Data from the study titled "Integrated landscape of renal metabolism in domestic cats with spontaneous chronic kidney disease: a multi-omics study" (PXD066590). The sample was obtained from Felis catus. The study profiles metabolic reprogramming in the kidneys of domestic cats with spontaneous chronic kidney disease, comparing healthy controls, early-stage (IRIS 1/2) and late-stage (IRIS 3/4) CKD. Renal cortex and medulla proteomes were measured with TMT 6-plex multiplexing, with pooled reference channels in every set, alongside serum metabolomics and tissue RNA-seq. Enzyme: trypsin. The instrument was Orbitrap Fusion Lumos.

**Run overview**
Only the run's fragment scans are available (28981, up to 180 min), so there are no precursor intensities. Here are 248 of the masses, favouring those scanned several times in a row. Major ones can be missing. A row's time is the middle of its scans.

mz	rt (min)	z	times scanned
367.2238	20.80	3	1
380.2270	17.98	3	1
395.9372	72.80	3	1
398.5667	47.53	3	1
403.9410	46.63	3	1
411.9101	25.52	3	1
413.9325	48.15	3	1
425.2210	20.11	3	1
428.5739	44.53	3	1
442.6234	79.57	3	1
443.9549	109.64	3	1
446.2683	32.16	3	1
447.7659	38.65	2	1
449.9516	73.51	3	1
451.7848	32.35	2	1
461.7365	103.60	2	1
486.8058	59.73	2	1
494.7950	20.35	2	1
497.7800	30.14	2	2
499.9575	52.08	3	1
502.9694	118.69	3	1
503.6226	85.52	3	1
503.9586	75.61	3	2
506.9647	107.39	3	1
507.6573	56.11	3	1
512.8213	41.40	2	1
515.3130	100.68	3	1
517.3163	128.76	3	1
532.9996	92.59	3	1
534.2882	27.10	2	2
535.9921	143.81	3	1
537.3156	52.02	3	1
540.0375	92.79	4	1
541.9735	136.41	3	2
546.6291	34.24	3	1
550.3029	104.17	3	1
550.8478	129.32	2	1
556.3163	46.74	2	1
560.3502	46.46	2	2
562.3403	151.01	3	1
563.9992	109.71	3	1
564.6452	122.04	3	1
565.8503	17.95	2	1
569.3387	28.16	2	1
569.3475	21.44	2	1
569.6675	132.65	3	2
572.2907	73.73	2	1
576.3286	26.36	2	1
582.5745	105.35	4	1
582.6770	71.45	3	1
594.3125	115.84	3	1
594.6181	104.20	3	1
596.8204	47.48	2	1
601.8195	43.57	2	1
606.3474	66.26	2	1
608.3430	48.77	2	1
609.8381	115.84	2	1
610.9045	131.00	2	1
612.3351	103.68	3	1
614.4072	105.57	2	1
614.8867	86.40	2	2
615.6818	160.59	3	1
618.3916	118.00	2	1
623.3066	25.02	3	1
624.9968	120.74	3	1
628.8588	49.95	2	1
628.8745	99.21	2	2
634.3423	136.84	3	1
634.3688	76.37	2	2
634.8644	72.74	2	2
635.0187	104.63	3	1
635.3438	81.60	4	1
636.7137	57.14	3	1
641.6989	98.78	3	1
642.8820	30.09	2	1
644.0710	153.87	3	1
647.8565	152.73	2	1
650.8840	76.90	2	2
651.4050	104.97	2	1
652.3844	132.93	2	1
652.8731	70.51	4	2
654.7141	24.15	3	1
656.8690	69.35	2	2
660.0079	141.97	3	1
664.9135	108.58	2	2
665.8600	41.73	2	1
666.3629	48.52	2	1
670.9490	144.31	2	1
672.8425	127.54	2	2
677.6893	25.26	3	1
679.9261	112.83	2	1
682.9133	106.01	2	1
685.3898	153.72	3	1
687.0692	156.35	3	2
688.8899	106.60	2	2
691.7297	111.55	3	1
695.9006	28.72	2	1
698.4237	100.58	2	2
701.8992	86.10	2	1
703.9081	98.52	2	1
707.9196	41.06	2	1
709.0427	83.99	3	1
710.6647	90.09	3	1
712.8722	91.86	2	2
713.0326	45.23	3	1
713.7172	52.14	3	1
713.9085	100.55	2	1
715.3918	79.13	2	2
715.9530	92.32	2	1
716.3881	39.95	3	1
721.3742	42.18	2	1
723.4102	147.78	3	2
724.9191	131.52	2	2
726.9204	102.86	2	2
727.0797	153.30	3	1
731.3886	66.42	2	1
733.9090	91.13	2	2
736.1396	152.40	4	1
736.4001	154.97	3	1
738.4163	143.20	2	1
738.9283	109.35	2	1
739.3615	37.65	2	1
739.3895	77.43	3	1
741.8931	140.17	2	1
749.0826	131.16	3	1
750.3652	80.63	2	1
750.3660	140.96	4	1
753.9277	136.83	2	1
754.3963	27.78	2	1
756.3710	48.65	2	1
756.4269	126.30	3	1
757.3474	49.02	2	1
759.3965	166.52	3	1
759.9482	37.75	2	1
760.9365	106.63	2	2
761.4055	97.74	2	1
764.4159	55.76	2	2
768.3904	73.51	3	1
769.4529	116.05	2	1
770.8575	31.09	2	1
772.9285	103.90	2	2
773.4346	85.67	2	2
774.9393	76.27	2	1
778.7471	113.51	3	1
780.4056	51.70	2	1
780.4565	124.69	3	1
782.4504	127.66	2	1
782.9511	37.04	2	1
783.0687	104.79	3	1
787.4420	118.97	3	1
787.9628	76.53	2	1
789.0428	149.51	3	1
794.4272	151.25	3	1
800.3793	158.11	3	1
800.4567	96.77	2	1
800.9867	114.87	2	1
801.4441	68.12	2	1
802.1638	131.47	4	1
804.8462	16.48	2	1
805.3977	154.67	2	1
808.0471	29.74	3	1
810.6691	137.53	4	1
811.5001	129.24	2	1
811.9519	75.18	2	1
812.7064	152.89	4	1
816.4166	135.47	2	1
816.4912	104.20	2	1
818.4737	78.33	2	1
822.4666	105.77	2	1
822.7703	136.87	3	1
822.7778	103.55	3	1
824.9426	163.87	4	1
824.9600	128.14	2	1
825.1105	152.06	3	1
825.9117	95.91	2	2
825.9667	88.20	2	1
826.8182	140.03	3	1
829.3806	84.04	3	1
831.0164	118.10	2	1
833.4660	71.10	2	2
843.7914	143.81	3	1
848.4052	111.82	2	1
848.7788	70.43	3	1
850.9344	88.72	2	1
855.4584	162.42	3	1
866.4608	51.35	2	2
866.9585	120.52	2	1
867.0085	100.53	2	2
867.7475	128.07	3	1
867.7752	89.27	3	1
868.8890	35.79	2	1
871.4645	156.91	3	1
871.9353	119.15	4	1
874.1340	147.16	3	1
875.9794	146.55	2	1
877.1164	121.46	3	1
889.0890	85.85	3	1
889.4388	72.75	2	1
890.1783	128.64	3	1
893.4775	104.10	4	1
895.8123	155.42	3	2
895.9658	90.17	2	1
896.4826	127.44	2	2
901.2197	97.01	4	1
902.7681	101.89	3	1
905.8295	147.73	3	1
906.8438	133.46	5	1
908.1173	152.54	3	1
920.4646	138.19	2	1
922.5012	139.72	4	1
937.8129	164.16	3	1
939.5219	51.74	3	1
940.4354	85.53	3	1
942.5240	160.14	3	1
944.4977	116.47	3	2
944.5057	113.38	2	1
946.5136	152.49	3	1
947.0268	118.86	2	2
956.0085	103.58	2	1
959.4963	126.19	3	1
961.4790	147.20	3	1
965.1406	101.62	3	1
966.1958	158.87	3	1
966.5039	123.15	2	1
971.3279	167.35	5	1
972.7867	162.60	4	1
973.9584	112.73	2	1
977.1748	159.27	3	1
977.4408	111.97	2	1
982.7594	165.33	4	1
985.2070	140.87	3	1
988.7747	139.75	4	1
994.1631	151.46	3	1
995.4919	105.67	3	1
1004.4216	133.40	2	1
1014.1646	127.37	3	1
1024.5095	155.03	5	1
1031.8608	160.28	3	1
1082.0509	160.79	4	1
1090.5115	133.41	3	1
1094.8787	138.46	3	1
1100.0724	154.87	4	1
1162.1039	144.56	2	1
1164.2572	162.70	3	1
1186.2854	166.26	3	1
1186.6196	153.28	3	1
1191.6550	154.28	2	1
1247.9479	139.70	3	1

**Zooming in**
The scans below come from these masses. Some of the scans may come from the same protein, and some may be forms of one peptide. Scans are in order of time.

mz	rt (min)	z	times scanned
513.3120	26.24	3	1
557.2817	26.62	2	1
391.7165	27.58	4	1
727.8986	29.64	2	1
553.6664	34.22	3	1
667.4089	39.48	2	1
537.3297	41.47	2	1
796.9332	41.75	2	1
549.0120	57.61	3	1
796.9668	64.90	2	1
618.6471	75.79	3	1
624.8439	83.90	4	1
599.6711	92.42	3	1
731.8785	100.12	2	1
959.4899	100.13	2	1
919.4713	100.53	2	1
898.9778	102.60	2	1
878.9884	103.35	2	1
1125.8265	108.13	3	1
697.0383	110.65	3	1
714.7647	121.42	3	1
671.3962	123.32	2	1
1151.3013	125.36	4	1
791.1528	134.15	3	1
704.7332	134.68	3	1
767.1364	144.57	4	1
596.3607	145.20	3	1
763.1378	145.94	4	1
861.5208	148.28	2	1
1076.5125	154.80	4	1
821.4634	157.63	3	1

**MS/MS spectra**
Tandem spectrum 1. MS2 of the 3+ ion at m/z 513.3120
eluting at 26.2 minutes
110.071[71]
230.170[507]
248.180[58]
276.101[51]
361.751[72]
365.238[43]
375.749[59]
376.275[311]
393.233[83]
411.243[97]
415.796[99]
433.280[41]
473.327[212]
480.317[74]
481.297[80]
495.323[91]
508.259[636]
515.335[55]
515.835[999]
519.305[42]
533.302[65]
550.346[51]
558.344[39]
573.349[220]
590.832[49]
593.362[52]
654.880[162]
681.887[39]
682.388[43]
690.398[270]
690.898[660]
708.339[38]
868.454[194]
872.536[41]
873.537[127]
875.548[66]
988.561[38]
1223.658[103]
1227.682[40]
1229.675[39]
Sequences that fit:
1. [TMT6plex]-YN[Deamidated]AEK[TMT6plex]PK[TMT6plex] (confidence 0.99)
Source protein: Catalase (CAT, A0ABI7Z787)
Ions assigned: 230.170 -> whole tag; 365.238 -> a1; 376.275 -> y1; 393.233 -> b1; 415.796 -> y3^2; 473.327 -> y2; 480.317 -> y4^2; 508.259 -> b2; 515.835 -> y5^2; 533.302 -> b5^2; 558.344 -> int(AEK[TMT6plex]); 573.349 -> y6^2; 708.339 -> b4

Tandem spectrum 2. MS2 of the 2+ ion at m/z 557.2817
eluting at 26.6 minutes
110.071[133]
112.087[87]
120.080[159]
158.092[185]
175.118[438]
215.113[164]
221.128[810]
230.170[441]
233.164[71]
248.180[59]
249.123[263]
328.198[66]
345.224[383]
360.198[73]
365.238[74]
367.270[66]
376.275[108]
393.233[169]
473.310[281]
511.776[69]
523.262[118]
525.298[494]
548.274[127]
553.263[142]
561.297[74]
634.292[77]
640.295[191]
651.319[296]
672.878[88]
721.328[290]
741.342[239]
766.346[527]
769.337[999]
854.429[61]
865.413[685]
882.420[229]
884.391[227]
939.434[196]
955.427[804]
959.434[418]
Sequences that fit:
1. [TMT6plex]-YC[Carbamidomethyl]SEIGR (confidence 0.99)
Source protein: Glutathione hydrolase (GGT1, A0ABI7Z0N0)
Ions assigned: 112.087 -> imm. R-17; 158.092 -> y1-17; 175.118 -> y1; 215.113 -> y2-17; 230.170 -> whole tag; 328.198 -> y3-17; 345.224 -> y3; 365.238 -> a1; 393.233 -> b1; 548.274 -> precursor-18^2; 553.263 -> b2; 561.297 -> y5; 640.295 -> b3; 721.328 -> y6; 741.342 -> a4; 769.337 -> b4; 854.429 -> a5; 882.420 -> b5; 939.434 -> b6

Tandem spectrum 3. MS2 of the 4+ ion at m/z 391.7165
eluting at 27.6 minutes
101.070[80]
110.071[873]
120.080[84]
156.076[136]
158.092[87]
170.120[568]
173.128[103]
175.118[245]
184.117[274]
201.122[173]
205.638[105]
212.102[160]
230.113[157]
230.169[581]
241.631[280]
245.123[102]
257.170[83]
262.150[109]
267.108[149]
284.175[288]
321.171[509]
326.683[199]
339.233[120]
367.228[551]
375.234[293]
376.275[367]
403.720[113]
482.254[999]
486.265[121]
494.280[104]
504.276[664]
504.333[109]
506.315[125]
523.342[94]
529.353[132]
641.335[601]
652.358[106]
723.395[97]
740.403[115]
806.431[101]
Sequences that fit:
1. [TMT6plex]-HDIGATVHELSR (confidence 0.99)
Source protein: phenylalanine 4-monooxygenase (PAH, A0ABI7Y1B0)
Ions assigned: 110.071 -> imm. H; 158.092 -> y1-17; 173.128 -> int(TV-28); 175.118 -> y1; 184.117 -> b1^2; 201.122 -> int(TV); 212.102 -> int(GAT-18); 230.113 -> int(GAT); 230.169 -> whole tag; 241.631 -> b2^2; 245.123 -> y2-17; 262.150 -> y2; 267.108 -> int(HE); 321.171 -> y5^2; 326.683 -> b4^2; 339.233 -> a1; 367.228 -> b1; 375.234 -> y3; 403.720 -> b6-18^2; 482.254 -> b2; 486.265 -> y4-18; 504.276 -> y4; 641.335 -> y5; 652.358 -> b4; 723.395 -> b5; 740.403 -> y6; 806.431 -> b6-18

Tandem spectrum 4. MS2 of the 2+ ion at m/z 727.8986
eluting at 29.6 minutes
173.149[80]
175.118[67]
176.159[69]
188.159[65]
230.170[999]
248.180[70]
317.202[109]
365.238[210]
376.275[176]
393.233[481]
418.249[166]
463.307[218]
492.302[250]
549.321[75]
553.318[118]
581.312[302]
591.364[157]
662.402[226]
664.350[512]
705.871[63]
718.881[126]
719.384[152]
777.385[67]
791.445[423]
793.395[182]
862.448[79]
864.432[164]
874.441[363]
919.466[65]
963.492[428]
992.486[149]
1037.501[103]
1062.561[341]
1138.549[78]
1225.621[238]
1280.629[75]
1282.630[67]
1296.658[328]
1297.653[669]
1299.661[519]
Sequences that fit:
1. [TMT6plex]-YVGDEAQSK[TMT6plex] (confidence 0.99)
Source protein: Actin, cytoplasmic 1 (ACTB, A0ABI7WIJ4)
Ions assigned: 230.170 -> whole tag; 365.238 -> a1; 376.275 -> y1; 393.233 -> b1; 463.307 -> y2; 492.302 -> b2; 549.321 -> b3; 591.364 -> y3; 662.402 -> y4; 664.350 -> b4; 719.384 -> precursor-17^2; 791.445 -> y5; 793.395 -> b5; 864.432 -> b6; 963.492 -> y7; 992.486 -> b7; 1062.561 -> y8

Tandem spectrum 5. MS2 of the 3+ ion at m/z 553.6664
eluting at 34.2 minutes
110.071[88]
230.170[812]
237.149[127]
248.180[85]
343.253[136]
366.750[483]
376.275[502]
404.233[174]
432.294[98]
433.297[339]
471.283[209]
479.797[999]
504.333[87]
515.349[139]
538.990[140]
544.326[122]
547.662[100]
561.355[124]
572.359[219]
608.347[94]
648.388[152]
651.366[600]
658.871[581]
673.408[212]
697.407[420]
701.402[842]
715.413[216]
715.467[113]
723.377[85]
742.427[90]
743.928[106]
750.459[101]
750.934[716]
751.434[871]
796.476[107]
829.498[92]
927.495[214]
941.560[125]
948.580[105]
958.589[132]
Sequences that fit:
1. [TMT6plex]-LTQEPESIRK[TMT6plex] (confidence 0.99)
Source protein: Clathrin light chain (CLTB, A0ABI7ZNC8)
Ions assigned: 230.170 -> whole tag; 343.253 -> b1; 366.750 -> y4^2; 376.275 -> y1; 471.283 -> y6-17^2; 479.797 -> y6^2; 515.349 -> y2-17; 547.662 -> precursor-18^3; 572.359 -> b3; 608.347 -> y8^2; 658.871 -> y9^2; 673.408 -> a4; 701.402 -> b4; 715.467 -> y4-17; 927.495 -> b6; 941.560 -> y6-17; 958.589 -> y6

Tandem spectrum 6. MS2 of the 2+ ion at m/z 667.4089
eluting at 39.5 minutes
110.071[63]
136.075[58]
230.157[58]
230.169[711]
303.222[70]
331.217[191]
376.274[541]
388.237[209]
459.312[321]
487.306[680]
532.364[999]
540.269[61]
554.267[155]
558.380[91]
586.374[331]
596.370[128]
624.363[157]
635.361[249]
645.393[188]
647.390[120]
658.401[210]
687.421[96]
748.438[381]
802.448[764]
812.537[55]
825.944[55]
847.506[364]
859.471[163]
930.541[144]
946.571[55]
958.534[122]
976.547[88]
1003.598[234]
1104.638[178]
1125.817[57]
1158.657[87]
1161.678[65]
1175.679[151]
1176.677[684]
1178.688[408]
Sequences that fit:
1. [TMT6plex]-TGVVTDGVK[TMT6plex] (confidence 0.99)
Source protein: Electron transfer flavoprotein subunit beta (Etfb, M3VZA6)
Ions assigned: 230.169 -> whole tag; 303.222 -> a1; 331.217 -> b1; 376.274 -> y1; 388.237 -> b2; 459.312 -> a3; 487.306 -> b3; 532.364 -> y3; 558.380 -> a4; 586.374 -> b4; 647.390 -> y4; 658.401 -> precursor-18^2; 687.421 -> b5; 748.438 -> y5; 802.448 -> b6; 847.506 -> y6; 859.471 -> b7; 930.541 -> a8; 946.571 -> y7; 958.534 -> b8; 1003.598 -> y8

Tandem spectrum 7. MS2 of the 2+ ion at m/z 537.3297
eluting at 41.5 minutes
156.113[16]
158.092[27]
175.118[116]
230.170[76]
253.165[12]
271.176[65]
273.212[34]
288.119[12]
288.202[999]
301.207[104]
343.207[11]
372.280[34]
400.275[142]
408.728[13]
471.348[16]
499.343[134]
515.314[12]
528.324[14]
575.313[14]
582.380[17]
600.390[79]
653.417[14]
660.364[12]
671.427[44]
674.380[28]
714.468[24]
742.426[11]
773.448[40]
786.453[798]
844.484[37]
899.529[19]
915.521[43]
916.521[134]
Sequences that fit:
1. [TMT6plex]-AVVTADLR (confidence 0.99)
Source protein: Electron transfer flavoprotein subunit beta (Etfb, M3VZA6)
Ions assigned: 158.092 -> y1-17; 175.118 -> y1; 230.170 -> whole tag; 271.176 -> y2-17; 273.212 -> a1; 288.119 -> int(TAD); 288.202 -> y2; 301.207 -> b1; 372.280 -> a2; 400.275 -> b2; 471.348 -> a3; 499.343 -> b3; 528.324 -> precursor-18^2; 575.313 -> y5; 582.380 -> b4-18; 600.390 -> b4; 653.417 -> b5-18; 671.427 -> b5; 674.380 -> y6; 773.448 -> y7; 786.453 -> b6; 899.529 -> b7

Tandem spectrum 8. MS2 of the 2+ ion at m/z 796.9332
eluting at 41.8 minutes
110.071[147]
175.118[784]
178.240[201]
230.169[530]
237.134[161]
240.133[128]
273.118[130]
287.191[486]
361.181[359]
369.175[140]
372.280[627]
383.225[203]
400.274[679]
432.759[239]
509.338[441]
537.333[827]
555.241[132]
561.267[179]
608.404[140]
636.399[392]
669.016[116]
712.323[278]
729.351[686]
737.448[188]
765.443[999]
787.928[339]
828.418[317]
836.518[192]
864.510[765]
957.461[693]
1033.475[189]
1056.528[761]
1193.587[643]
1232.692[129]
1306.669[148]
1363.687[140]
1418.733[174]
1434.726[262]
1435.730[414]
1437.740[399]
Sequences that fit:
1. [TMT6plex]-GIHVEVPAAEADR (confidence 0.99)
Source protein: Electron transfer flavoprotein subunit beta (Etfb, M3VZA6)
Ions assigned: 110.071 -> imm. H; 175.118 -> y1; 230.169 -> whole tag; 237.134 -> int(HV); 240.133 -> int(PAA); 273.118 -> y2-17; 287.191 -> b1; 361.181 -> y3; 369.175 -> int(PAAE); 372.280 -> a2; 400.274 -> b2; 432.759 -> b6^2; 509.338 -> a3; 537.333 -> b3; 555.241 -> int(PAAEAD); 608.404 -> a4; 636.399 -> b4; 712.323 -> y7-17; 729.351 -> y7; 737.448 -> a5; 765.443 -> b5; 787.928 -> precursor-18^2; 828.418 -> y8; 836.518 -> a6; 864.510 -> b6; 957.461 -> y9; 1056.528 -> y10; 1193.587 -> y11; 1306.669 -> y12; 1418.733 -> b12

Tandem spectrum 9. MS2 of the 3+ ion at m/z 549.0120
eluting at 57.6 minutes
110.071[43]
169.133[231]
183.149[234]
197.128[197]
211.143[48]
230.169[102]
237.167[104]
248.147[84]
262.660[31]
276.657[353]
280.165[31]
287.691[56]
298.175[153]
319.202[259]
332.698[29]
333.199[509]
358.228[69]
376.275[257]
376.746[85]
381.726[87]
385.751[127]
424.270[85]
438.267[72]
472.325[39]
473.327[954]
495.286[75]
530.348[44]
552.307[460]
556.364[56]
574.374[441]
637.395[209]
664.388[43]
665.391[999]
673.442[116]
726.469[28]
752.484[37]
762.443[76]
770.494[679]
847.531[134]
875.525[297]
Sequences that fit:
1. [TMT6plex]-QHGIPIPVTPK[TMT6plex] (confidence 0.99)
Source protein: argininosuccinate synthase (ASS1, A0ABI7Y4R5)
Ions assigned: 110.071 -> imm. H; 169.133 -> int(PV-28); 183.149 -> int(IP-28); 197.128 -> int(PV); 211.143 -> int(IP); 230.169 -> whole tag; 237.167 -> y2^2; 248.147 -> b2^2; 276.657 -> b3^2; 280.165 -> int(PVT-18); 287.691 -> y3^2; 298.175 -> int(PVT); 333.199 -> b4^2; 358.228 -> b1; 376.275 -> y1; 376.746 -> y5-18^2; 381.726 -> b5^2; 385.751 -> y5^2; 438.267 -> b6^2; 473.327 -> y2; 495.286 -> b2; 552.307 -> b3; 556.364 -> y3-18; 574.374 -> y3; 637.395 -> a4; 665.391 -> b4; 673.442 -> y4; 752.484 -> y5-18; 762.443 -> b5; 770.494 -> y5; 847.531 -> a6; 875.525 -> b6

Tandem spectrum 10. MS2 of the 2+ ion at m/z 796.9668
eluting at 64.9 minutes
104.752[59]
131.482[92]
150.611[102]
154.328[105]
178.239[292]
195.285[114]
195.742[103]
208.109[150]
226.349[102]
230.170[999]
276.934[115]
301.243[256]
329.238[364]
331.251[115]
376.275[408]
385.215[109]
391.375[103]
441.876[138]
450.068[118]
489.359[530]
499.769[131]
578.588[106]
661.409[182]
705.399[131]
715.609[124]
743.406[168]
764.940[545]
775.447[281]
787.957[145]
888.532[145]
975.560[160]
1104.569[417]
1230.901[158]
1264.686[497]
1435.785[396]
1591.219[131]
Sequences that fit:
1. [TMT6plex]-VSTTSINGDLK[TMT6plex] (confidence 0.99)
Source protein: Transporter (SLC6A19, A0ABI7VQ51)
Ions assigned: 230.170 -> whole tag; 301.243 -> a1; 329.238 -> b1; 376.275 -> y1; 489.359 -> y2; 661.409 -> y4; 705.399 -> b5; 775.447 -> y5; 787.957 -> precursor-18^2; 888.532 -> y6; 975.560 -> y7; 1104.569 -> b9; 1264.686 -> y10

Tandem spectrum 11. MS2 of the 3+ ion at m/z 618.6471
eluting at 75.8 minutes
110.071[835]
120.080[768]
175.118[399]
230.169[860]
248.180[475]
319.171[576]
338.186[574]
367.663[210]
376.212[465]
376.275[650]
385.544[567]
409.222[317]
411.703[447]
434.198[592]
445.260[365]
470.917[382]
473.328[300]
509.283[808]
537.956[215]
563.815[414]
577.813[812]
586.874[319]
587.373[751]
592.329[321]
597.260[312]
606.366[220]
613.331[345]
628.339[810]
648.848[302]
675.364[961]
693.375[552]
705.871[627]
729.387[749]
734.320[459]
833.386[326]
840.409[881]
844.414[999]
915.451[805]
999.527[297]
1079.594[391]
Sequences that fit:
1. [TMT6plex]-QSFTM[Oxidation]VADTPENLR (confidence 0.99)
Source protein: LIM and SH3 domain protein 1 (LASP1, A0ABI8AEI0)
Ions assigned: 120.080 -> imm. F; 175.118 -> y1; 230.169 -> whole tag; 445.260 -> b2; 592.329 -> b3; 628.339 -> y5; 675.364 -> b4-18; 693.375 -> b4; 729.387 -> y6; 840.409 -> b5; 844.414 -> y7; 915.451 -> y8

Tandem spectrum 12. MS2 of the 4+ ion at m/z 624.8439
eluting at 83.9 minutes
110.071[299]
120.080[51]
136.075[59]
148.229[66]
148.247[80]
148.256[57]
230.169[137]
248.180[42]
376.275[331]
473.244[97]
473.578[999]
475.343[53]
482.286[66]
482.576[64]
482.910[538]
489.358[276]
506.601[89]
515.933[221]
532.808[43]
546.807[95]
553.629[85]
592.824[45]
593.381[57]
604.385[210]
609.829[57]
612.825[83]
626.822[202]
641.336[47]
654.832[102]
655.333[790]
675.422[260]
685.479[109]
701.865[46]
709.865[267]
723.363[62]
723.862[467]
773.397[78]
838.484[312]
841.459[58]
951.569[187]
Sequences that fit:
1. [TMT6plex]-DK[TMT6plex]FNEC[Carbamidomethyl]GHVLYADIK[TMT6plex] (confidence 0.99)
Source protein: RRM domain-containing protein (HNRNPM, A0ABI7ZIK1)
Ions assigned: 110.071 -> imm. H; 120.080 -> imm. F; 136.075 -> imm. Y; 230.169 -> whole tag; 376.275 -> y1; 482.286 -> b4^2; 482.910 -> b8^3; 489.358 -> y2; 515.933 -> b9^3; 546.807 -> b5^2; 553.629 -> b10^3; 604.385 -> y3; 626.822 -> b6^2; 655.333 -> b7^2; 675.422 -> y4; 723.862 -> b8^2; 773.397 -> b9^2; 838.484 -> y5; 951.569 -> y6

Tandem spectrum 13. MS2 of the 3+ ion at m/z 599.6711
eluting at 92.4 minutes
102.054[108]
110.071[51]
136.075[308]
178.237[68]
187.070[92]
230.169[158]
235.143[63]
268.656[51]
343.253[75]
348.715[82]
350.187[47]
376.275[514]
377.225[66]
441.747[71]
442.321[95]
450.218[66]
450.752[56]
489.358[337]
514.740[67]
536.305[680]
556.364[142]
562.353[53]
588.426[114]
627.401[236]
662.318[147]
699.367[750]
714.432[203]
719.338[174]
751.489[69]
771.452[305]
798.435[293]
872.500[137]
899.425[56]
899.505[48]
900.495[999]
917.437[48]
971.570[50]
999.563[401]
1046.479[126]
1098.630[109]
Sequences that fit:
1. [TMT6plex]-LVNASGEVVYC[Carbamidomethyl]K[TMT6plex] (confidence 0.99)
Source protein: Catalase (CAT, A0ABI7Z787)
Ions assigned: 102.054 -> imm. E; 136.075 -> imm. Y; 187.070 -> int(GE); 230.169 -> whole tag; 268.656 -> y2^2; 343.253 -> b1; 350.187 -> y3^2; 376.275 -> y1; 442.321 -> b2; 536.305 -> y2; 556.364 -> b3; 627.401 -> b4; 699.367 -> y3; 714.432 -> b5; 771.452 -> b6; 798.435 -> y4; 872.500 -> a7; 900.495 -> b7; 971.570 -> a8; 999.563 -> b8; 1098.630 -> b9

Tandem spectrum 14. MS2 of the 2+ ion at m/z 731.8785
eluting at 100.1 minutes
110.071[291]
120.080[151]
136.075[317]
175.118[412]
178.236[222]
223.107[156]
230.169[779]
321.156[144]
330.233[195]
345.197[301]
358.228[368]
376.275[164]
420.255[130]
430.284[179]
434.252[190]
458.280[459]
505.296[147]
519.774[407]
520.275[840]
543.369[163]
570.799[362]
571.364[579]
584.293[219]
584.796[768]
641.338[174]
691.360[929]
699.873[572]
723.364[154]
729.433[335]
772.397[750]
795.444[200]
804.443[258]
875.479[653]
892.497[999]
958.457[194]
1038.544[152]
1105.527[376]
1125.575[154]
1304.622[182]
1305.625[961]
Sequences that fit:
1. [TMT6plex]-QFADIAYSYR (confidence 0.99)
Source protein: phenylalanine 4-monooxygenase (PAH, A0ABI7Y1B0)
Ions assigned: 120.080 -> imm. F; 136.075 -> imm. Y; 175.118 -> y1; 230.169 -> whole tag; 321.156 -> y2-17; 330.233 -> a1; 358.228 -> b1; 505.296 -> b2; 691.360 -> b4; 723.364 -> precursor-17^2; 772.397 -> y6; 804.443 -> b5; 875.479 -> b6; 958.457 -> y8; 1038.544 -> b7; 1105.527 -> y9; 1125.575 -> b8

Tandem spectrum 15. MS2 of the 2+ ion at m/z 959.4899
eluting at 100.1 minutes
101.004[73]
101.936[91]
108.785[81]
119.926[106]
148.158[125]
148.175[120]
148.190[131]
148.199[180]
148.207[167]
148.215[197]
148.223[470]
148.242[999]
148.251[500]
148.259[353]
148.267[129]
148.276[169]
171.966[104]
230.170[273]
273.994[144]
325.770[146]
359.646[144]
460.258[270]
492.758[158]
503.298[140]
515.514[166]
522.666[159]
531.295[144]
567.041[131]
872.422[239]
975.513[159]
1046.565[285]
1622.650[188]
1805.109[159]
Sequences that fit:
1. [TMT6plex]-TEAPEDAPGIQELYR (confidence 0.90)
Source protein: Iron hydrogenase small subunit domain-containing protein (CIAO3, A0ABI7WK47)
Ions assigned: 230.170 -> whole tag; 460.258 -> b2; 503.298 -> a3; 531.295 -> b3; 872.422 -> b6; 975.513 -> y8; 1046.565 -> y9

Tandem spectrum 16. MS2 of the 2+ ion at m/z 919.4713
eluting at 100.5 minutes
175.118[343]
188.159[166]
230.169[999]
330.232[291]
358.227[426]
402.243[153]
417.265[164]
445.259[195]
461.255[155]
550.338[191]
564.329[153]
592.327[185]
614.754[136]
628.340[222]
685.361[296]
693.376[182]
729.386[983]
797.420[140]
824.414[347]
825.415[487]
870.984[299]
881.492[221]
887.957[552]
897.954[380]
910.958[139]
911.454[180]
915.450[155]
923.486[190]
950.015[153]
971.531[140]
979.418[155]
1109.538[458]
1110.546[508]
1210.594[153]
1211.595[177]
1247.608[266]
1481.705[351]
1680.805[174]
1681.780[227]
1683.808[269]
Relative to scan 11, the neutral mass is about 15.99 Da lighter. Recurring here: that scan's b2, b3, b4, y1, y5, y6 and y8. Shifted by that mass: scan 11's b5 to 824.414.
Sequences that fit:
1. [TMT6plex]-QSFTMVADTPENLR (confidence 0.99)
Source protein: LIM and SH3 domain protein 1 (LASP1, A0ABI8AEI0)
Ions assigned: 175.118 -> y1; 230.169 -> whole tag; 330.232 -> a1; 358.227 -> b1; 402.243 -> y3; 417.265 -> a2; 445.259 -> b2; 564.329 -> a3; 592.327 -> b3; 628.340 -> y5; 693.376 -> b4; 729.386 -> y6; 824.414 -> b5; 910.958 -> precursor-17^2; 911.454 -> precursor-17^2 isotope; 915.450 -> y8; 923.486 -> b6; 1109.538 -> b8; 1110.546 -> b8 isotope; 1210.594 -> b9; 1211.595 -> b9 isotope

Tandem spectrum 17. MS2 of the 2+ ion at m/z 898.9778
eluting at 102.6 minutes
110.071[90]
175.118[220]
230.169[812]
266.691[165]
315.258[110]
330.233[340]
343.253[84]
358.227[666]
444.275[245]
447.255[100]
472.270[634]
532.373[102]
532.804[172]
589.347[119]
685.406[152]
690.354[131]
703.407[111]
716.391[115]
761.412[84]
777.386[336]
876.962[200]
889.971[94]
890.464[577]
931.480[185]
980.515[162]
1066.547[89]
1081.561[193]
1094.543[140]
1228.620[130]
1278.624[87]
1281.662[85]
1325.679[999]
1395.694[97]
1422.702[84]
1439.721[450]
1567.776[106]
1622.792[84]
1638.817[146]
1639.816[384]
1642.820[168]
Sequences that fit:
1. [TMT6plex]-QNPFTNYTTVAGVR (confidence 0.99)
Source protein: Sulfotransferase (LOC101086557, A0ABI7X3L8)
Ions assigned: 175.118 -> y1; 230.169 -> whole tag; 330.233 -> a1; 358.227 -> b1; 444.275 -> a2; 472.270 -> b2; 703.407 -> y7; 716.391 -> b4; 889.971 -> precursor-18^2; 890.464 -> precursor-17^2; 931.480 -> b6; 980.515 -> y9; 1066.547 -> a7; 1081.561 -> y10; 1094.543 -> b7; 1228.620 -> y11; 1278.624 -> b9-18; 1325.679 -> y12; 1395.694 -> b10; 1422.702 -> y13-17; 1439.721 -> y13

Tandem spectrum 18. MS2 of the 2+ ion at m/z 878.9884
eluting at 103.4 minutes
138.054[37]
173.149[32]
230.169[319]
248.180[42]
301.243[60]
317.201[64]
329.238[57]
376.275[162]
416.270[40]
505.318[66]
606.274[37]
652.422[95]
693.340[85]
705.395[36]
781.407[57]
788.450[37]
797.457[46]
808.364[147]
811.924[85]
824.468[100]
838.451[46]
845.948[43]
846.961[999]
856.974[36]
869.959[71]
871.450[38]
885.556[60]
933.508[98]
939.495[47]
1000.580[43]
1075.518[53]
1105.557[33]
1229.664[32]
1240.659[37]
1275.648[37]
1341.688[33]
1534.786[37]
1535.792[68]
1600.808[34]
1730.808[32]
Compared with scan 10, the neutral mass is about 164.04 Da heavier. The peaks in common include that scan's b1 and b5. Shifted by that mass: that scan's y5 to 939.495 (y6 here).
Sequences that fit:
1. [TMT6plex]-VSTTSIN[Deamidated]GDLK[TMT6plex]Y (confidence 0.99)
Source protein: Transporter (SLC6A19, A0ABI7VQ51)
Ions assigned: 230.169 -> whole tag; 301.243 -> a1; 329.238 -> b1; 416.270 -> b2; 652.422 -> y3; 705.395 -> b5; 788.450 -> b11^2; 824.468 -> y5; 933.508 -> b7; 939.495 -> y6; 1105.557 -> b9; 1240.659 -> y9

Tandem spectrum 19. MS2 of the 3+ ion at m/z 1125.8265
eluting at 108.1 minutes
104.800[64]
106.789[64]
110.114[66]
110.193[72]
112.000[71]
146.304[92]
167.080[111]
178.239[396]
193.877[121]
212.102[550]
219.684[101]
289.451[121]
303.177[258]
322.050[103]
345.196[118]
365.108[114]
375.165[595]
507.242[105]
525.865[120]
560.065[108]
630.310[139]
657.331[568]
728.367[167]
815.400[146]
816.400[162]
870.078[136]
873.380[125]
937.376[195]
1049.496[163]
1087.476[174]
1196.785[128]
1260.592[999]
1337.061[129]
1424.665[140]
Sequences that fit:
1. [TMT6plex]-DGPMC[Carbamidomethyl]M[Oxidation]VDNQGGAPNYYPNSFSAPQEQR (confidence 0.85)
Source protein: Catalase (CAT, A0ABI7Z787)
Ions assigned: 212.102 -> int(PN); 303.177 -> y2; 345.196 -> b1; 375.165 -> int(PNY); 630.310 -> b4; 657.331 -> y5; 728.367 -> y6; 815.400 -> y7; 873.380 -> b6-64; 937.376 -> b6; 1049.496 -> y9; 1087.476 -> b8-64; 1260.592 -> y11

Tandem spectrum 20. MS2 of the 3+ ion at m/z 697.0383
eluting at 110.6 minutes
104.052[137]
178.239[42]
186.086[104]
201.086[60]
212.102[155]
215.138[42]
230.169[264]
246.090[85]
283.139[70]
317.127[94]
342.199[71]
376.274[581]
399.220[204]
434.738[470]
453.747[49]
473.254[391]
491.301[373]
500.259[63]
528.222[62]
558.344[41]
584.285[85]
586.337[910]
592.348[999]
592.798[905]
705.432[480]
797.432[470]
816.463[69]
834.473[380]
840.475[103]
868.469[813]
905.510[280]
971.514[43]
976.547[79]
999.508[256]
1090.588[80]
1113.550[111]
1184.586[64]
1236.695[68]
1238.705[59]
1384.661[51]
Sequences that fit:
1. [TMT6plex]-QDLPNAMNAAEITDK[TMT6plex] (confidence 0.99)
Source protein: ADP ribosylation factor 1 (ARF3, A0ABI7ZS83)
Ions assigned: 104.052 -> imm. M; 186.086 -> int(NA); 201.086 -> int(AE); 212.102 -> int(PN); 215.138 -> int(IT); 230.169 -> whole tag; 246.090 -> int(MN); 283.139 -> int(PNA); 317.127 -> int(NAM); 376.274 -> y1; 473.254 -> b2; 491.301 -> y2; 528.222 -> int(PNAMN); 558.344 -> a3; 586.337 -> b3; 592.348 -> y3; 705.432 -> y4; 797.432 -> b5; 816.463 -> y5-18; 834.473 -> y5; 840.475 -> a6; 868.469 -> b6; 905.510 -> y6; 971.514 -> a7; 976.547 -> y7; 999.508 -> b7; 1090.588 -> y8; 1113.550 -> b8; 1184.586 -> b9; 1384.661 -> b11

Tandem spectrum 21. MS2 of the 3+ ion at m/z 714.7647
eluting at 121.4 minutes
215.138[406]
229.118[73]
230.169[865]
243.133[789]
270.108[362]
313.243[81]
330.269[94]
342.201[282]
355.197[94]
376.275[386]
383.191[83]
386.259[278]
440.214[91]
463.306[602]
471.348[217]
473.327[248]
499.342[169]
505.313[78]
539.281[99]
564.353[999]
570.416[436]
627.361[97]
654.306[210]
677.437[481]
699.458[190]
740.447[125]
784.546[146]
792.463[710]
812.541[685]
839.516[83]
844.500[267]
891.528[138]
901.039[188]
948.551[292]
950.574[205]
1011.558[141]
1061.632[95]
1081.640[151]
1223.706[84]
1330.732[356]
Sequences that fit:
1. IEVIK[TMT6plex]PGDLGVDLTSK[TMT6plex] (confidence 0.99)
Source protein: Electron transfer flavoprotein subunit beta (Etfb, M3VZA6)
Ions assigned: 215.138 -> a2; 229.118 -> int(EV); 230.169 -> whole tag; 243.133 -> b2; 270.108 -> int(PGD); 342.201 -> b3; 376.275 -> y1; 383.191 -> int(PGDL); 440.214 -> int(PGDLG); 463.306 -> y2; 471.348 -> int(IK[TMT6plex]); 539.281 -> int(PGDLGV); 564.353 -> y3; 570.416 -> int(VIK[TMT6plex]); 627.361 -> int(K[TMT6plex]PGD); 677.437 -> y4; 699.458 -> int(EVIK[TMT6plex]); 784.546 -> a5; 792.463 -> y5; 812.541 -> b5; 844.500 -> y12^2; 891.528 -> y6; 901.039 -> y13^2; 948.551 -> y7; 950.574 -> y14^2; 1061.632 -> y8; 1081.640 -> b8; 1330.732 -> y11

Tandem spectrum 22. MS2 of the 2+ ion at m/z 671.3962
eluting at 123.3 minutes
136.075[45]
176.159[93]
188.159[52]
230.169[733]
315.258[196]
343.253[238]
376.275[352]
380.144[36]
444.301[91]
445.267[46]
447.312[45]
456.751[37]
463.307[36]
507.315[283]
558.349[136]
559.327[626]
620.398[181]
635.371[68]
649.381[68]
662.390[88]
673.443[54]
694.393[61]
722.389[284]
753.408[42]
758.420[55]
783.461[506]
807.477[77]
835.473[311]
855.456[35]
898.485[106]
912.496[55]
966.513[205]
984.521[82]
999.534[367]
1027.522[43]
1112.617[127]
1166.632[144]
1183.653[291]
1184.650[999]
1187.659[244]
Sequences that fit:
1. [TMT6plex]-LTDYLMK[TMT6plex] (confidence 0.99)
Source protein: Actin, cytoplasmic 1 (ACTB, A0ABI7WIJ4)
Ions assigned: 136.075 -> imm. Y; 230.169 -> whole tag; 315.258 -> a1; 343.253 -> b1; 376.275 -> y1; 380.144 -> int(TDY); 444.301 -> b2; 507.315 -> y2; 559.327 -> b3; 620.398 -> y3; 662.390 -> precursor-18^2; 694.393 -> a4; 722.389 -> b4; 783.461 -> y4; 807.477 -> a5; 835.473 -> b5; 898.485 -> y5; 966.513 -> b6; 999.534 -> y6

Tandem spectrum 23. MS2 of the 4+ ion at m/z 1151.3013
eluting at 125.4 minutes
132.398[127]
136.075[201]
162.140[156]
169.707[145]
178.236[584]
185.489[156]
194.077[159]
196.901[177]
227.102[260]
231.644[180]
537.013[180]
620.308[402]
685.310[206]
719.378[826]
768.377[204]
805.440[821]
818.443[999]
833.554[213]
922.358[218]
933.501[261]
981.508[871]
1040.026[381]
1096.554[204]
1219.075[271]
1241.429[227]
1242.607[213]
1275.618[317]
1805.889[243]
Sequences that fit:
1. [TMT6plex]-MC[Carbamidomethyl]VVVYPEVEGGSGTEELN[Deamidated]EDTEEQRQPIYQPTAC[Carbamidomethyl]K[TMT6plex] (confidence 0.30)
2. [TMT6plex]-MC[Carbamidomethyl]VVVYPEVEGGSGTEELNEDTEEQ[Deamidated]RQPIYQPTAC[Carbamidomethyl]K[TMT6plex] (confidence 0.25)
3. [TMT6plex]-MC[Carbamidomethyl]VVVYPEVEGGSGTEELNEDTEEQRQ[Deamidated]PIYQPTAC[Carbamidomethyl]K[TMT6plex] (confidence 0.25)
4. [TMT6plex]-MC[Carbamidomethyl]VVVYPEVEGGSGTEELNEDTEEQRQPIYQPTAC[Carbamidomethyl]K[TMT6plex] with an M+1 precursor (confidence 0.10)
Source protein: Large neutral amino acids transporter small subunit 2 (SLC7A8, A0ABI7YEF6)
Ions assigned (top candidate): 136.075 -> imm. Y; 227.102 -> int(PE); 620.308 -> b3; 719.378 -> b4; 805.440 -> y5; 818.443 -> b5; 933.501 -> y6; 981.508 -> b6; 1096.554 -> y7; 1219.075 -> y18^2; 1275.618 -> y19^2

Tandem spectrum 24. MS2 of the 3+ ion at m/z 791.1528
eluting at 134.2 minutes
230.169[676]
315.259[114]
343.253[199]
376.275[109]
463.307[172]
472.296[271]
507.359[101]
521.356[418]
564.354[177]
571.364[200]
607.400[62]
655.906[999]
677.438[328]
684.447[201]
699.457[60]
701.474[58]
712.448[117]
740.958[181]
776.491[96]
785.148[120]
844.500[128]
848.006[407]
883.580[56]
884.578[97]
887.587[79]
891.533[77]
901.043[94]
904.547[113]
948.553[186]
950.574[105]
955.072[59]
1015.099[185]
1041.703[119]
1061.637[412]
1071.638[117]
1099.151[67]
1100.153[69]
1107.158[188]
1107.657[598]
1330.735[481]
Relative to scan 21, the neutral mass is about 229.16 Da heavier. The peaks in common include scan 21's y4, y6, y7, y8, y11, y12^2, y13^2 and y14^2. Shifted by that mass: that scan's b2 to 472.296, b3 to 571.364, b5 to 1041.703.
Sequences that fit:
1. [TMT6plex]-IEVIK[TMT6plex]PGDLGVDLTSK[TMT6plex] (confidence 0.99)
Source protein: Electron transfer flavoprotein subunit beta (Etfb, M3VZA6)
Ions assigned: 230.169 -> whole tag; 315.259 -> a1; 343.253 -> b1; 376.275 -> y1; 463.307 -> y2; 472.296 -> b2; 521.356 -> b5^2; 564.354 -> y3; 571.364 -> b3; 655.906 -> b8^2; 677.438 -> y4; 684.447 -> b4; 699.457 -> int(EVIK[TMT6plex]); 712.448 -> b9^2; 740.958 -> b10^2; 785.148 -> precursor-18^3; 844.500 -> y12^2; 848.006 -> b12^2; 891.533 -> y6; 901.043 -> y13^2; 904.547 -> b13^2; 948.553 -> y7; 950.574 -> y14^2; 955.072 -> b14^2; 1015.099 -> y15^2; 1041.703 -> b5; 1061.637 -> y8; 1330.735 -> y11

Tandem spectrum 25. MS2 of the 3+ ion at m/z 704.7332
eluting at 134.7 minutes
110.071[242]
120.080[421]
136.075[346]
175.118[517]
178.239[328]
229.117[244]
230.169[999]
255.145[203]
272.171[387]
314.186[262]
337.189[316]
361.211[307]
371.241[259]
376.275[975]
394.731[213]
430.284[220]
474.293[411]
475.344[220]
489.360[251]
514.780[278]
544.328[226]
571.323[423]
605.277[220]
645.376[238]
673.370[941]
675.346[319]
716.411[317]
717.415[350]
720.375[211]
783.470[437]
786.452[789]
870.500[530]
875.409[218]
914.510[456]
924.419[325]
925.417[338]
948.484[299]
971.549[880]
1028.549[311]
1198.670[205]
Sequences that fit:
1. [TMT6plex]-TVNELQNLTSAEVIVPR (confidence 0.99)
Source protein: RRM domain-containing protein (IGF2BP2, A0ABI8A2J3)
Ions assigned: 175.118 -> y1; 229.117 -> int(EV); 230.169 -> whole tag; 255.145 -> y2-17; 272.171 -> y2; 371.241 -> y3; 430.284 -> b2; 544.328 -> b3; 645.376 -> a4; 673.370 -> b4; 783.470 -> y7; 786.452 -> b5; 870.500 -> y8; 914.510 -> b6; 971.549 -> y9; 1028.549 -> b7; 1198.670 -> y11

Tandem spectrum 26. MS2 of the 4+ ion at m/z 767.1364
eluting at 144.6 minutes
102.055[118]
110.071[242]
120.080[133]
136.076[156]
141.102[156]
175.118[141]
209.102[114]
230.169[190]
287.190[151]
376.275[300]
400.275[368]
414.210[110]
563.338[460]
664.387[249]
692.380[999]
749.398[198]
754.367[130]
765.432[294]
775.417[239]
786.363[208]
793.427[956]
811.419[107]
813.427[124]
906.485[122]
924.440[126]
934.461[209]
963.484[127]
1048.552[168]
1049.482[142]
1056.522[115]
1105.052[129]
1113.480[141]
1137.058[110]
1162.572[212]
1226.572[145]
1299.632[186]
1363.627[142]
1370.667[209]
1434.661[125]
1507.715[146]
Sequences that fit:
1. [TMT6plex]-GIYETPAGTVLYHAHLDIEAFTM[Oxidation]DR (confidence 0.99)
Source protein: argininosuccinate synthase (ASS1, A0ABI7Y4R5)
Ions assigned: 102.055 -> imm. E; 110.071 -> imm. H; 120.080 -> imm. F; 136.076 -> imm. Y; 175.118 -> y1; 209.102 -> int(HA); 230.169 -> whole tag; 287.190 -> b1; 400.275 -> b2; 414.210 -> int(LYH); 563.338 -> b3; 664.387 -> a4; 692.380 -> b4; 754.367 -> y13-64^2; 765.432 -> a5; 775.417 -> b5-18; 786.363 -> y13^2; 793.427 -> b5; 924.440 -> y15^2; 934.461 -> y8-64; 1049.482 -> y9-64; 1105.052 -> y20-64^2; 1113.480 -> y9; 1137.058 -> y20^2; 1162.572 -> y10-64; 1226.572 -> y10; 1299.632 -> y11-64; 1363.627 -> y11; 1370.667 -> y12-64; 1434.661 -> y12; 1507.715 -> y13-64

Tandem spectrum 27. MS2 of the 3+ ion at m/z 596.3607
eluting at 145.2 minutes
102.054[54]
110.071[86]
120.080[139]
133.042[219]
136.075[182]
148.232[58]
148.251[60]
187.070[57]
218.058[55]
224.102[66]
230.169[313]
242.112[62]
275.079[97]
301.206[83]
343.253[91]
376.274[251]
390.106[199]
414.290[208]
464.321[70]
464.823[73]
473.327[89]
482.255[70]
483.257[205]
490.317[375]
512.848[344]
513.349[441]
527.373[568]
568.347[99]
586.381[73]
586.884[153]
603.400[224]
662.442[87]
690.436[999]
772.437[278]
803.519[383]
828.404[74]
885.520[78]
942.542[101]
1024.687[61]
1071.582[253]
Sequences that fit:
1. [TMT6plex]-LLNSDLGELINK[TMT6plex] (confidence 0.99)
Source protein: Focal adhesion kinase 1 (PTK2, A0ABI7WGA3)
Ions assigned: 102.054 -> imm. E; 230.169 -> whole tag; 343.253 -> b1; 376.274 -> y1; 490.317 -> y2; 603.400 -> y3; 772.437 -> b5; 885.520 -> b6; 942.542 -> b7; 1071.582 -> b8

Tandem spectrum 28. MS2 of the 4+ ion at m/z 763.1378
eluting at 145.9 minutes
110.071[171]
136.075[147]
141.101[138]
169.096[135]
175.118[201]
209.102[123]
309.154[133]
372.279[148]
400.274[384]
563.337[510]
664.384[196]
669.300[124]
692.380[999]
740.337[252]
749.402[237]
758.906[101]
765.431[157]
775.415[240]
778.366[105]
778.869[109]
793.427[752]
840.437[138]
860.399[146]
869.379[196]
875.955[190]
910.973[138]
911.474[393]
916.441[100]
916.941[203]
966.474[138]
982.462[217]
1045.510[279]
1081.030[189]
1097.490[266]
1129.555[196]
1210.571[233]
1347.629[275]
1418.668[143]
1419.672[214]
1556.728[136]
Relative to scan 26, the neutral mass is about 15.99 Da lighter. Shared peaks include that scan's b2, b3, b4, b5 and y1. Shifted by that mass, divided by the ion's charge: that scan's y9 to 1097.490, y10 to 1210.571, y11 to 1347.629, y12 to 1418.668, y13^2 to 778.366.
Sequences that fit:
1. [TMT6plex]-GIYETPAGTVLYHAHLDIEAFTMDR (confidence 0.99)
Source protein: argininosuccinate synthase (ASS1, A0ABI7Y4R5)
Ions assigned: 110.071 -> imm. H; 136.075 -> imm. Y; 141.101 -> int(PA-28); 169.096 -> int(PA); 175.118 -> y1; 209.102 -> int(HA); 372.279 -> a2; 400.274 -> b2; 563.337 -> b3; 664.384 -> a4; 669.300 -> y5; 692.380 -> b4; 740.337 -> y6; 765.431 -> a5; 775.415 -> b5-18; 778.366 -> y13^2; 778.869 -> y13^2 isotope; 793.427 -> b5; 869.379 -> y7; 911.474 -> b15-18^2; 916.441 -> y15^2; 916.941 -> y15^2 isotope; 982.462 -> y8; 1097.490 -> y9; 1210.571 -> y10; 1347.629 -> y11; 1418.668 -> y12; 1419.672 -> y12 isotope

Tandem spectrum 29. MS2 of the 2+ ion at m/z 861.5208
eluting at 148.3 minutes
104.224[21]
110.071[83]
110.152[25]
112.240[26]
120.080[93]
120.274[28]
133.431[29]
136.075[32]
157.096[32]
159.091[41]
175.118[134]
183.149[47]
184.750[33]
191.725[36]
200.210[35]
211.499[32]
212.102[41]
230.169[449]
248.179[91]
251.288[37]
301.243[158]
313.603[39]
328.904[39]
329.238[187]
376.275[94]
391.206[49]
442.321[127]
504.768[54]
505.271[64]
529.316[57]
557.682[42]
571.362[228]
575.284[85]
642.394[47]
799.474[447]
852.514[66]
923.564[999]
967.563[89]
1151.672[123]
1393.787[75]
Sequences that fit:
1. [TMT6plex]-VLELDPALAPIVSR (confidence 0.99)
Source protein: peptidylprolyl isomerase (AIP, A0ABI7YWV5)
Ions assigned: 175.118 -> y1; 230.169 -> whole tag; 301.243 -> a1; 329.238 -> b1; 442.321 -> b2; 571.362 -> b3; 642.394 -> y6; 799.474 -> b5; 852.514 -> precursor-18^2; 923.564 -> y9; 967.563 -> b7

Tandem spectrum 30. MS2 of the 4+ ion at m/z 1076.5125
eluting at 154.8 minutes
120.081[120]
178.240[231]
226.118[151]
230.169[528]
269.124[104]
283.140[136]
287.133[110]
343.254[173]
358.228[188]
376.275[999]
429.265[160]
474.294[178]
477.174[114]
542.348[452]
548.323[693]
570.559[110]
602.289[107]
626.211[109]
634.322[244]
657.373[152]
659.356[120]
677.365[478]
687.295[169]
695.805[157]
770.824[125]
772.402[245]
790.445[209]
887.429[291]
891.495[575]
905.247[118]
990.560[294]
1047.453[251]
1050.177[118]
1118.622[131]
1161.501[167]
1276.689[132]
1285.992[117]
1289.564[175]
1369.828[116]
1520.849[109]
Sequences that fit:
1. [TMT6plex]-QAIDDDC[Carbamidomethyl]NQTGQMTAGFLDWPQGTFASQVTLEGDK[TMT6plex] (confidence 0.99)
Source protein: Electron transfer flavoprotein subunit beta (Etfb, M3VZA6)
Ions assigned: 120.081 -> imm. F; 226.118 -> int(PQ); 230.169 -> whole tag; 269.124 -> int(QTG-18); 283.140 -> int(PQG); 287.133 -> int(QTG); 358.228 -> b1; 376.275 -> y1; 429.265 -> b2; 542.348 -> b3; 548.323 -> y3; 602.289 -> int(PQGTFA); 657.373 -> b4; 659.356 -> y4-18; 677.365 -> y4; 772.402 -> b5; 790.445 -> y5; 887.429 -> b6; 891.495 -> y6; 990.560 -> y7; 1047.453 -> b7; 1118.622 -> y8; 1161.501 -> b8; 1276.689 -> y10; 1289.564 -> b9

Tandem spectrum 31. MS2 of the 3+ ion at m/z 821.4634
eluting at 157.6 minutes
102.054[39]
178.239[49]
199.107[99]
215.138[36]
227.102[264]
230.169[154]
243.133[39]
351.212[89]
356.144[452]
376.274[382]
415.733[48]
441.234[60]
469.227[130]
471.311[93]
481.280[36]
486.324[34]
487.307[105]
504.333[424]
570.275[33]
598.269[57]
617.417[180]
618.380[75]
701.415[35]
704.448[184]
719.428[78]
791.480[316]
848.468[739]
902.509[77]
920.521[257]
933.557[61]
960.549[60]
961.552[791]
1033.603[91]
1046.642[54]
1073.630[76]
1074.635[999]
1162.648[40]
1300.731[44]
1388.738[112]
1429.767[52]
Sequences that fit:
1. [TMT6plex]-LQFTELLPEEIESSLQK[TMT6plex] (confidence 0.99)
Source protein: Complex I assembly factor TIMMDC1, mitochondrial (A0ABI7Y7D1)
Ions assigned: 102.054 -> imm. E; 199.107 -> int(PE-28); 215.138 -> int(EL-28); 227.102 -> int(PE); 230.169 -> whole tag; 243.133 -> int(EL); 356.144 -> int(PEE); 376.274 -> y1; 469.227 -> int(LPEE); 471.311 -> b2; 486.324 -> y2-18; 487.307 -> y2-17; 504.333 -> y2; 598.269 -> int(PEEIE); 617.417 -> y3; 618.380 -> b3; 701.415 -> b4-18; 704.448 -> y4; 719.428 -> b4; 791.480 -> y5; 848.468 -> b5; 902.509 -> y6-18; 920.521 -> y6; 933.557 -> a6; 961.552 -> b6; 1033.603 -> y7; 1046.642 -> a7; 1074.635 -> b7; 1162.648 -> y8; 1300.731 -> b9; 1388.738 -> y10; 1429.767 -> b10

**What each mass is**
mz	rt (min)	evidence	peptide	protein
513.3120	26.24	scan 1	[TMT6plex]-YN[Deamidated]AEK[TMT6plex]PK[TMT6plex]	CAT
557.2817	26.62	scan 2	[TMT6plex]-YC[Carbamidomethyl]SEIGR	GGT1
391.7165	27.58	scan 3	[TMT6plex]-HDIGATVHELSR	PAH
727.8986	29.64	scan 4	[TMT6plex]-YVGDEAQSK[TMT6plex]	ACTB
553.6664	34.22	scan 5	[TMT6plex]-LTQEPESIRK[TMT6plex]	CLTB
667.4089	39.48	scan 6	[TMT6plex]-TGVVTDGVK[TMT6plex]	Etfb
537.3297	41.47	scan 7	[TMT6plex]-AVVTADLR	Etfb
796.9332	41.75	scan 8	[TMT6plex]-GIHVEVPAAEADR	Etfb
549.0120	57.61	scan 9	[TMT6plex]-QHGIPIPVTPK[TMT6plex]	ASS1
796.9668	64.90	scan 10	[TMT6plex]-VSTTSINGDLK[TMT6plex]	SLC6A19
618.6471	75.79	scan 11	[TMT6plex]-QSFTM[Oxidation]VADTPENLR	LASP1
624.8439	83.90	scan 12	[TMT6plex]-DK[TMT6plex]FNEC[Carbamidomethyl]GHVLYADIK[TMT6plex]	HNRNPM
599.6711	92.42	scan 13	[TMT6plex]-LVNASGEVVYC[Carbamidomethyl]K[TMT6plex]	CAT
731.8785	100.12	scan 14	[TMT6plex]-QFADIAYSYR	PAH
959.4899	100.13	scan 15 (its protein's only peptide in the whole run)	[TMT6plex]-TEAPEDAPGIQELYR	CIAO3 (rests on one peptide)
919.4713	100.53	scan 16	[TMT6plex]-QSFTMVADTPENLR	LASP1
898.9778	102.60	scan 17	[TMT6plex]-QNPFTNYTTVAGVR	Sulfotransferase (A0ABI7X3L8)
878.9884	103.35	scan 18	[TMT6plex]-VSTTSIN[Deamidated]GDLK[TMT6plex]Y	SLC6A19
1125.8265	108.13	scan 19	[TMT6plex]-DGPMC[Carbamidomethyl]M[Oxidation]VDNQGGAPNYYPNSFSAPQEQR	CAT
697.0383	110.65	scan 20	[TMT6plex]-QDLPNAMNAAEITDK[TMT6plex]	ARF3
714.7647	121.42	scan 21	IEVIK[TMT6plex]PGDLGVDLTSK[TMT6plex]	Etfb
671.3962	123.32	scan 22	[TMT6plex]-LTDYLMK[TMT6plex]	ACTB
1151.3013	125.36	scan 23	[TMT6plex]-MC[Carbamidomethyl]VVVYPEVEGGSGTEELN[Deamidated]EDTEEQRQPIYQPTAC[Carbamidomethyl]K[TMT6plex] (modification uncertain)	SLC7A8
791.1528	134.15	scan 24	[TMT6plex]-IEVIK[TMT6plex]PGDLGVDLTSK[TMT6plex]	Etfb
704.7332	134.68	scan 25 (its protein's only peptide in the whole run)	[TMT6plex]-TVNELQNLTSAEVIVPR	IGF2BP2 (rests on one peptide)
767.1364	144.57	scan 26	[TMT6plex]-GIYETPAGTVLYHAHLDIEAFTM[Oxidation]DR	ASS1
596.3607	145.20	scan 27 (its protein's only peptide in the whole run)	[TMT6plex]-LLNSDLGELINK[TMT6plex]	PTK2 (rests on one peptide)
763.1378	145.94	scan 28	[TMT6plex]-GIYETPAGTVLYHAHLDIEAFTMDR	ASS1
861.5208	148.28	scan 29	[TMT6plex]-VLELDPALAPIVSR	AIP
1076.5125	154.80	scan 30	[TMT6plex]-QAIDDDC[Carbamidomethyl]NQTGQMTAGFLDWPQGTFASQVTLEGDK[TMT6plex]	Etfb
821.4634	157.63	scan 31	[TMT6plex]-LQFTELLPEEIESSLQK[TMT6plex]	Complex I assembly factor TIMMDC1, mitochondrial (A0ABI7Y7D1)

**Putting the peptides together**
- Scans 1, 13 and 19: 3 peptides of Catalase (CAT, A0ABI7Z787). These scans cover residues 272-283, 439-466 and 550-556 of its 577 residues.
- Scans 3 and 14: 2 peptides of phenylalanine 4-monooxygenase (PAH, A0ABI7Y1B0). These scans cover residues 107-118 and 167-176 of its 459 residues.
- Scans 4 and 22: 2 peptides of Actin, cytoplasmic 1 (ACTB, A0ABI7WIJ4). These scans cover residues 53-61 and 185-191 of its 375 residues.
- Scans 6, 7, 8, 21, 24 and 30: 5 peptides of Electron transfer flavoprotein subunit beta (Etfb, M3VZA6). These scans cover residues 27-35, 86-98, 125-159, 179-186 and 206-221 of its 255 residues.
- Scans 9, 26 and 28: 2 peptides of argininosuccinate synthase (ASS1, A0ABI7Y4R5). These scans cover residues 217-227 and 331-355 of its 463 residues.
- Scans 10 and 18: 2 peptides of Transporter (SLC6A19, A0ABI7VQ51). These scans cover residues 623-634 of its 634 residues.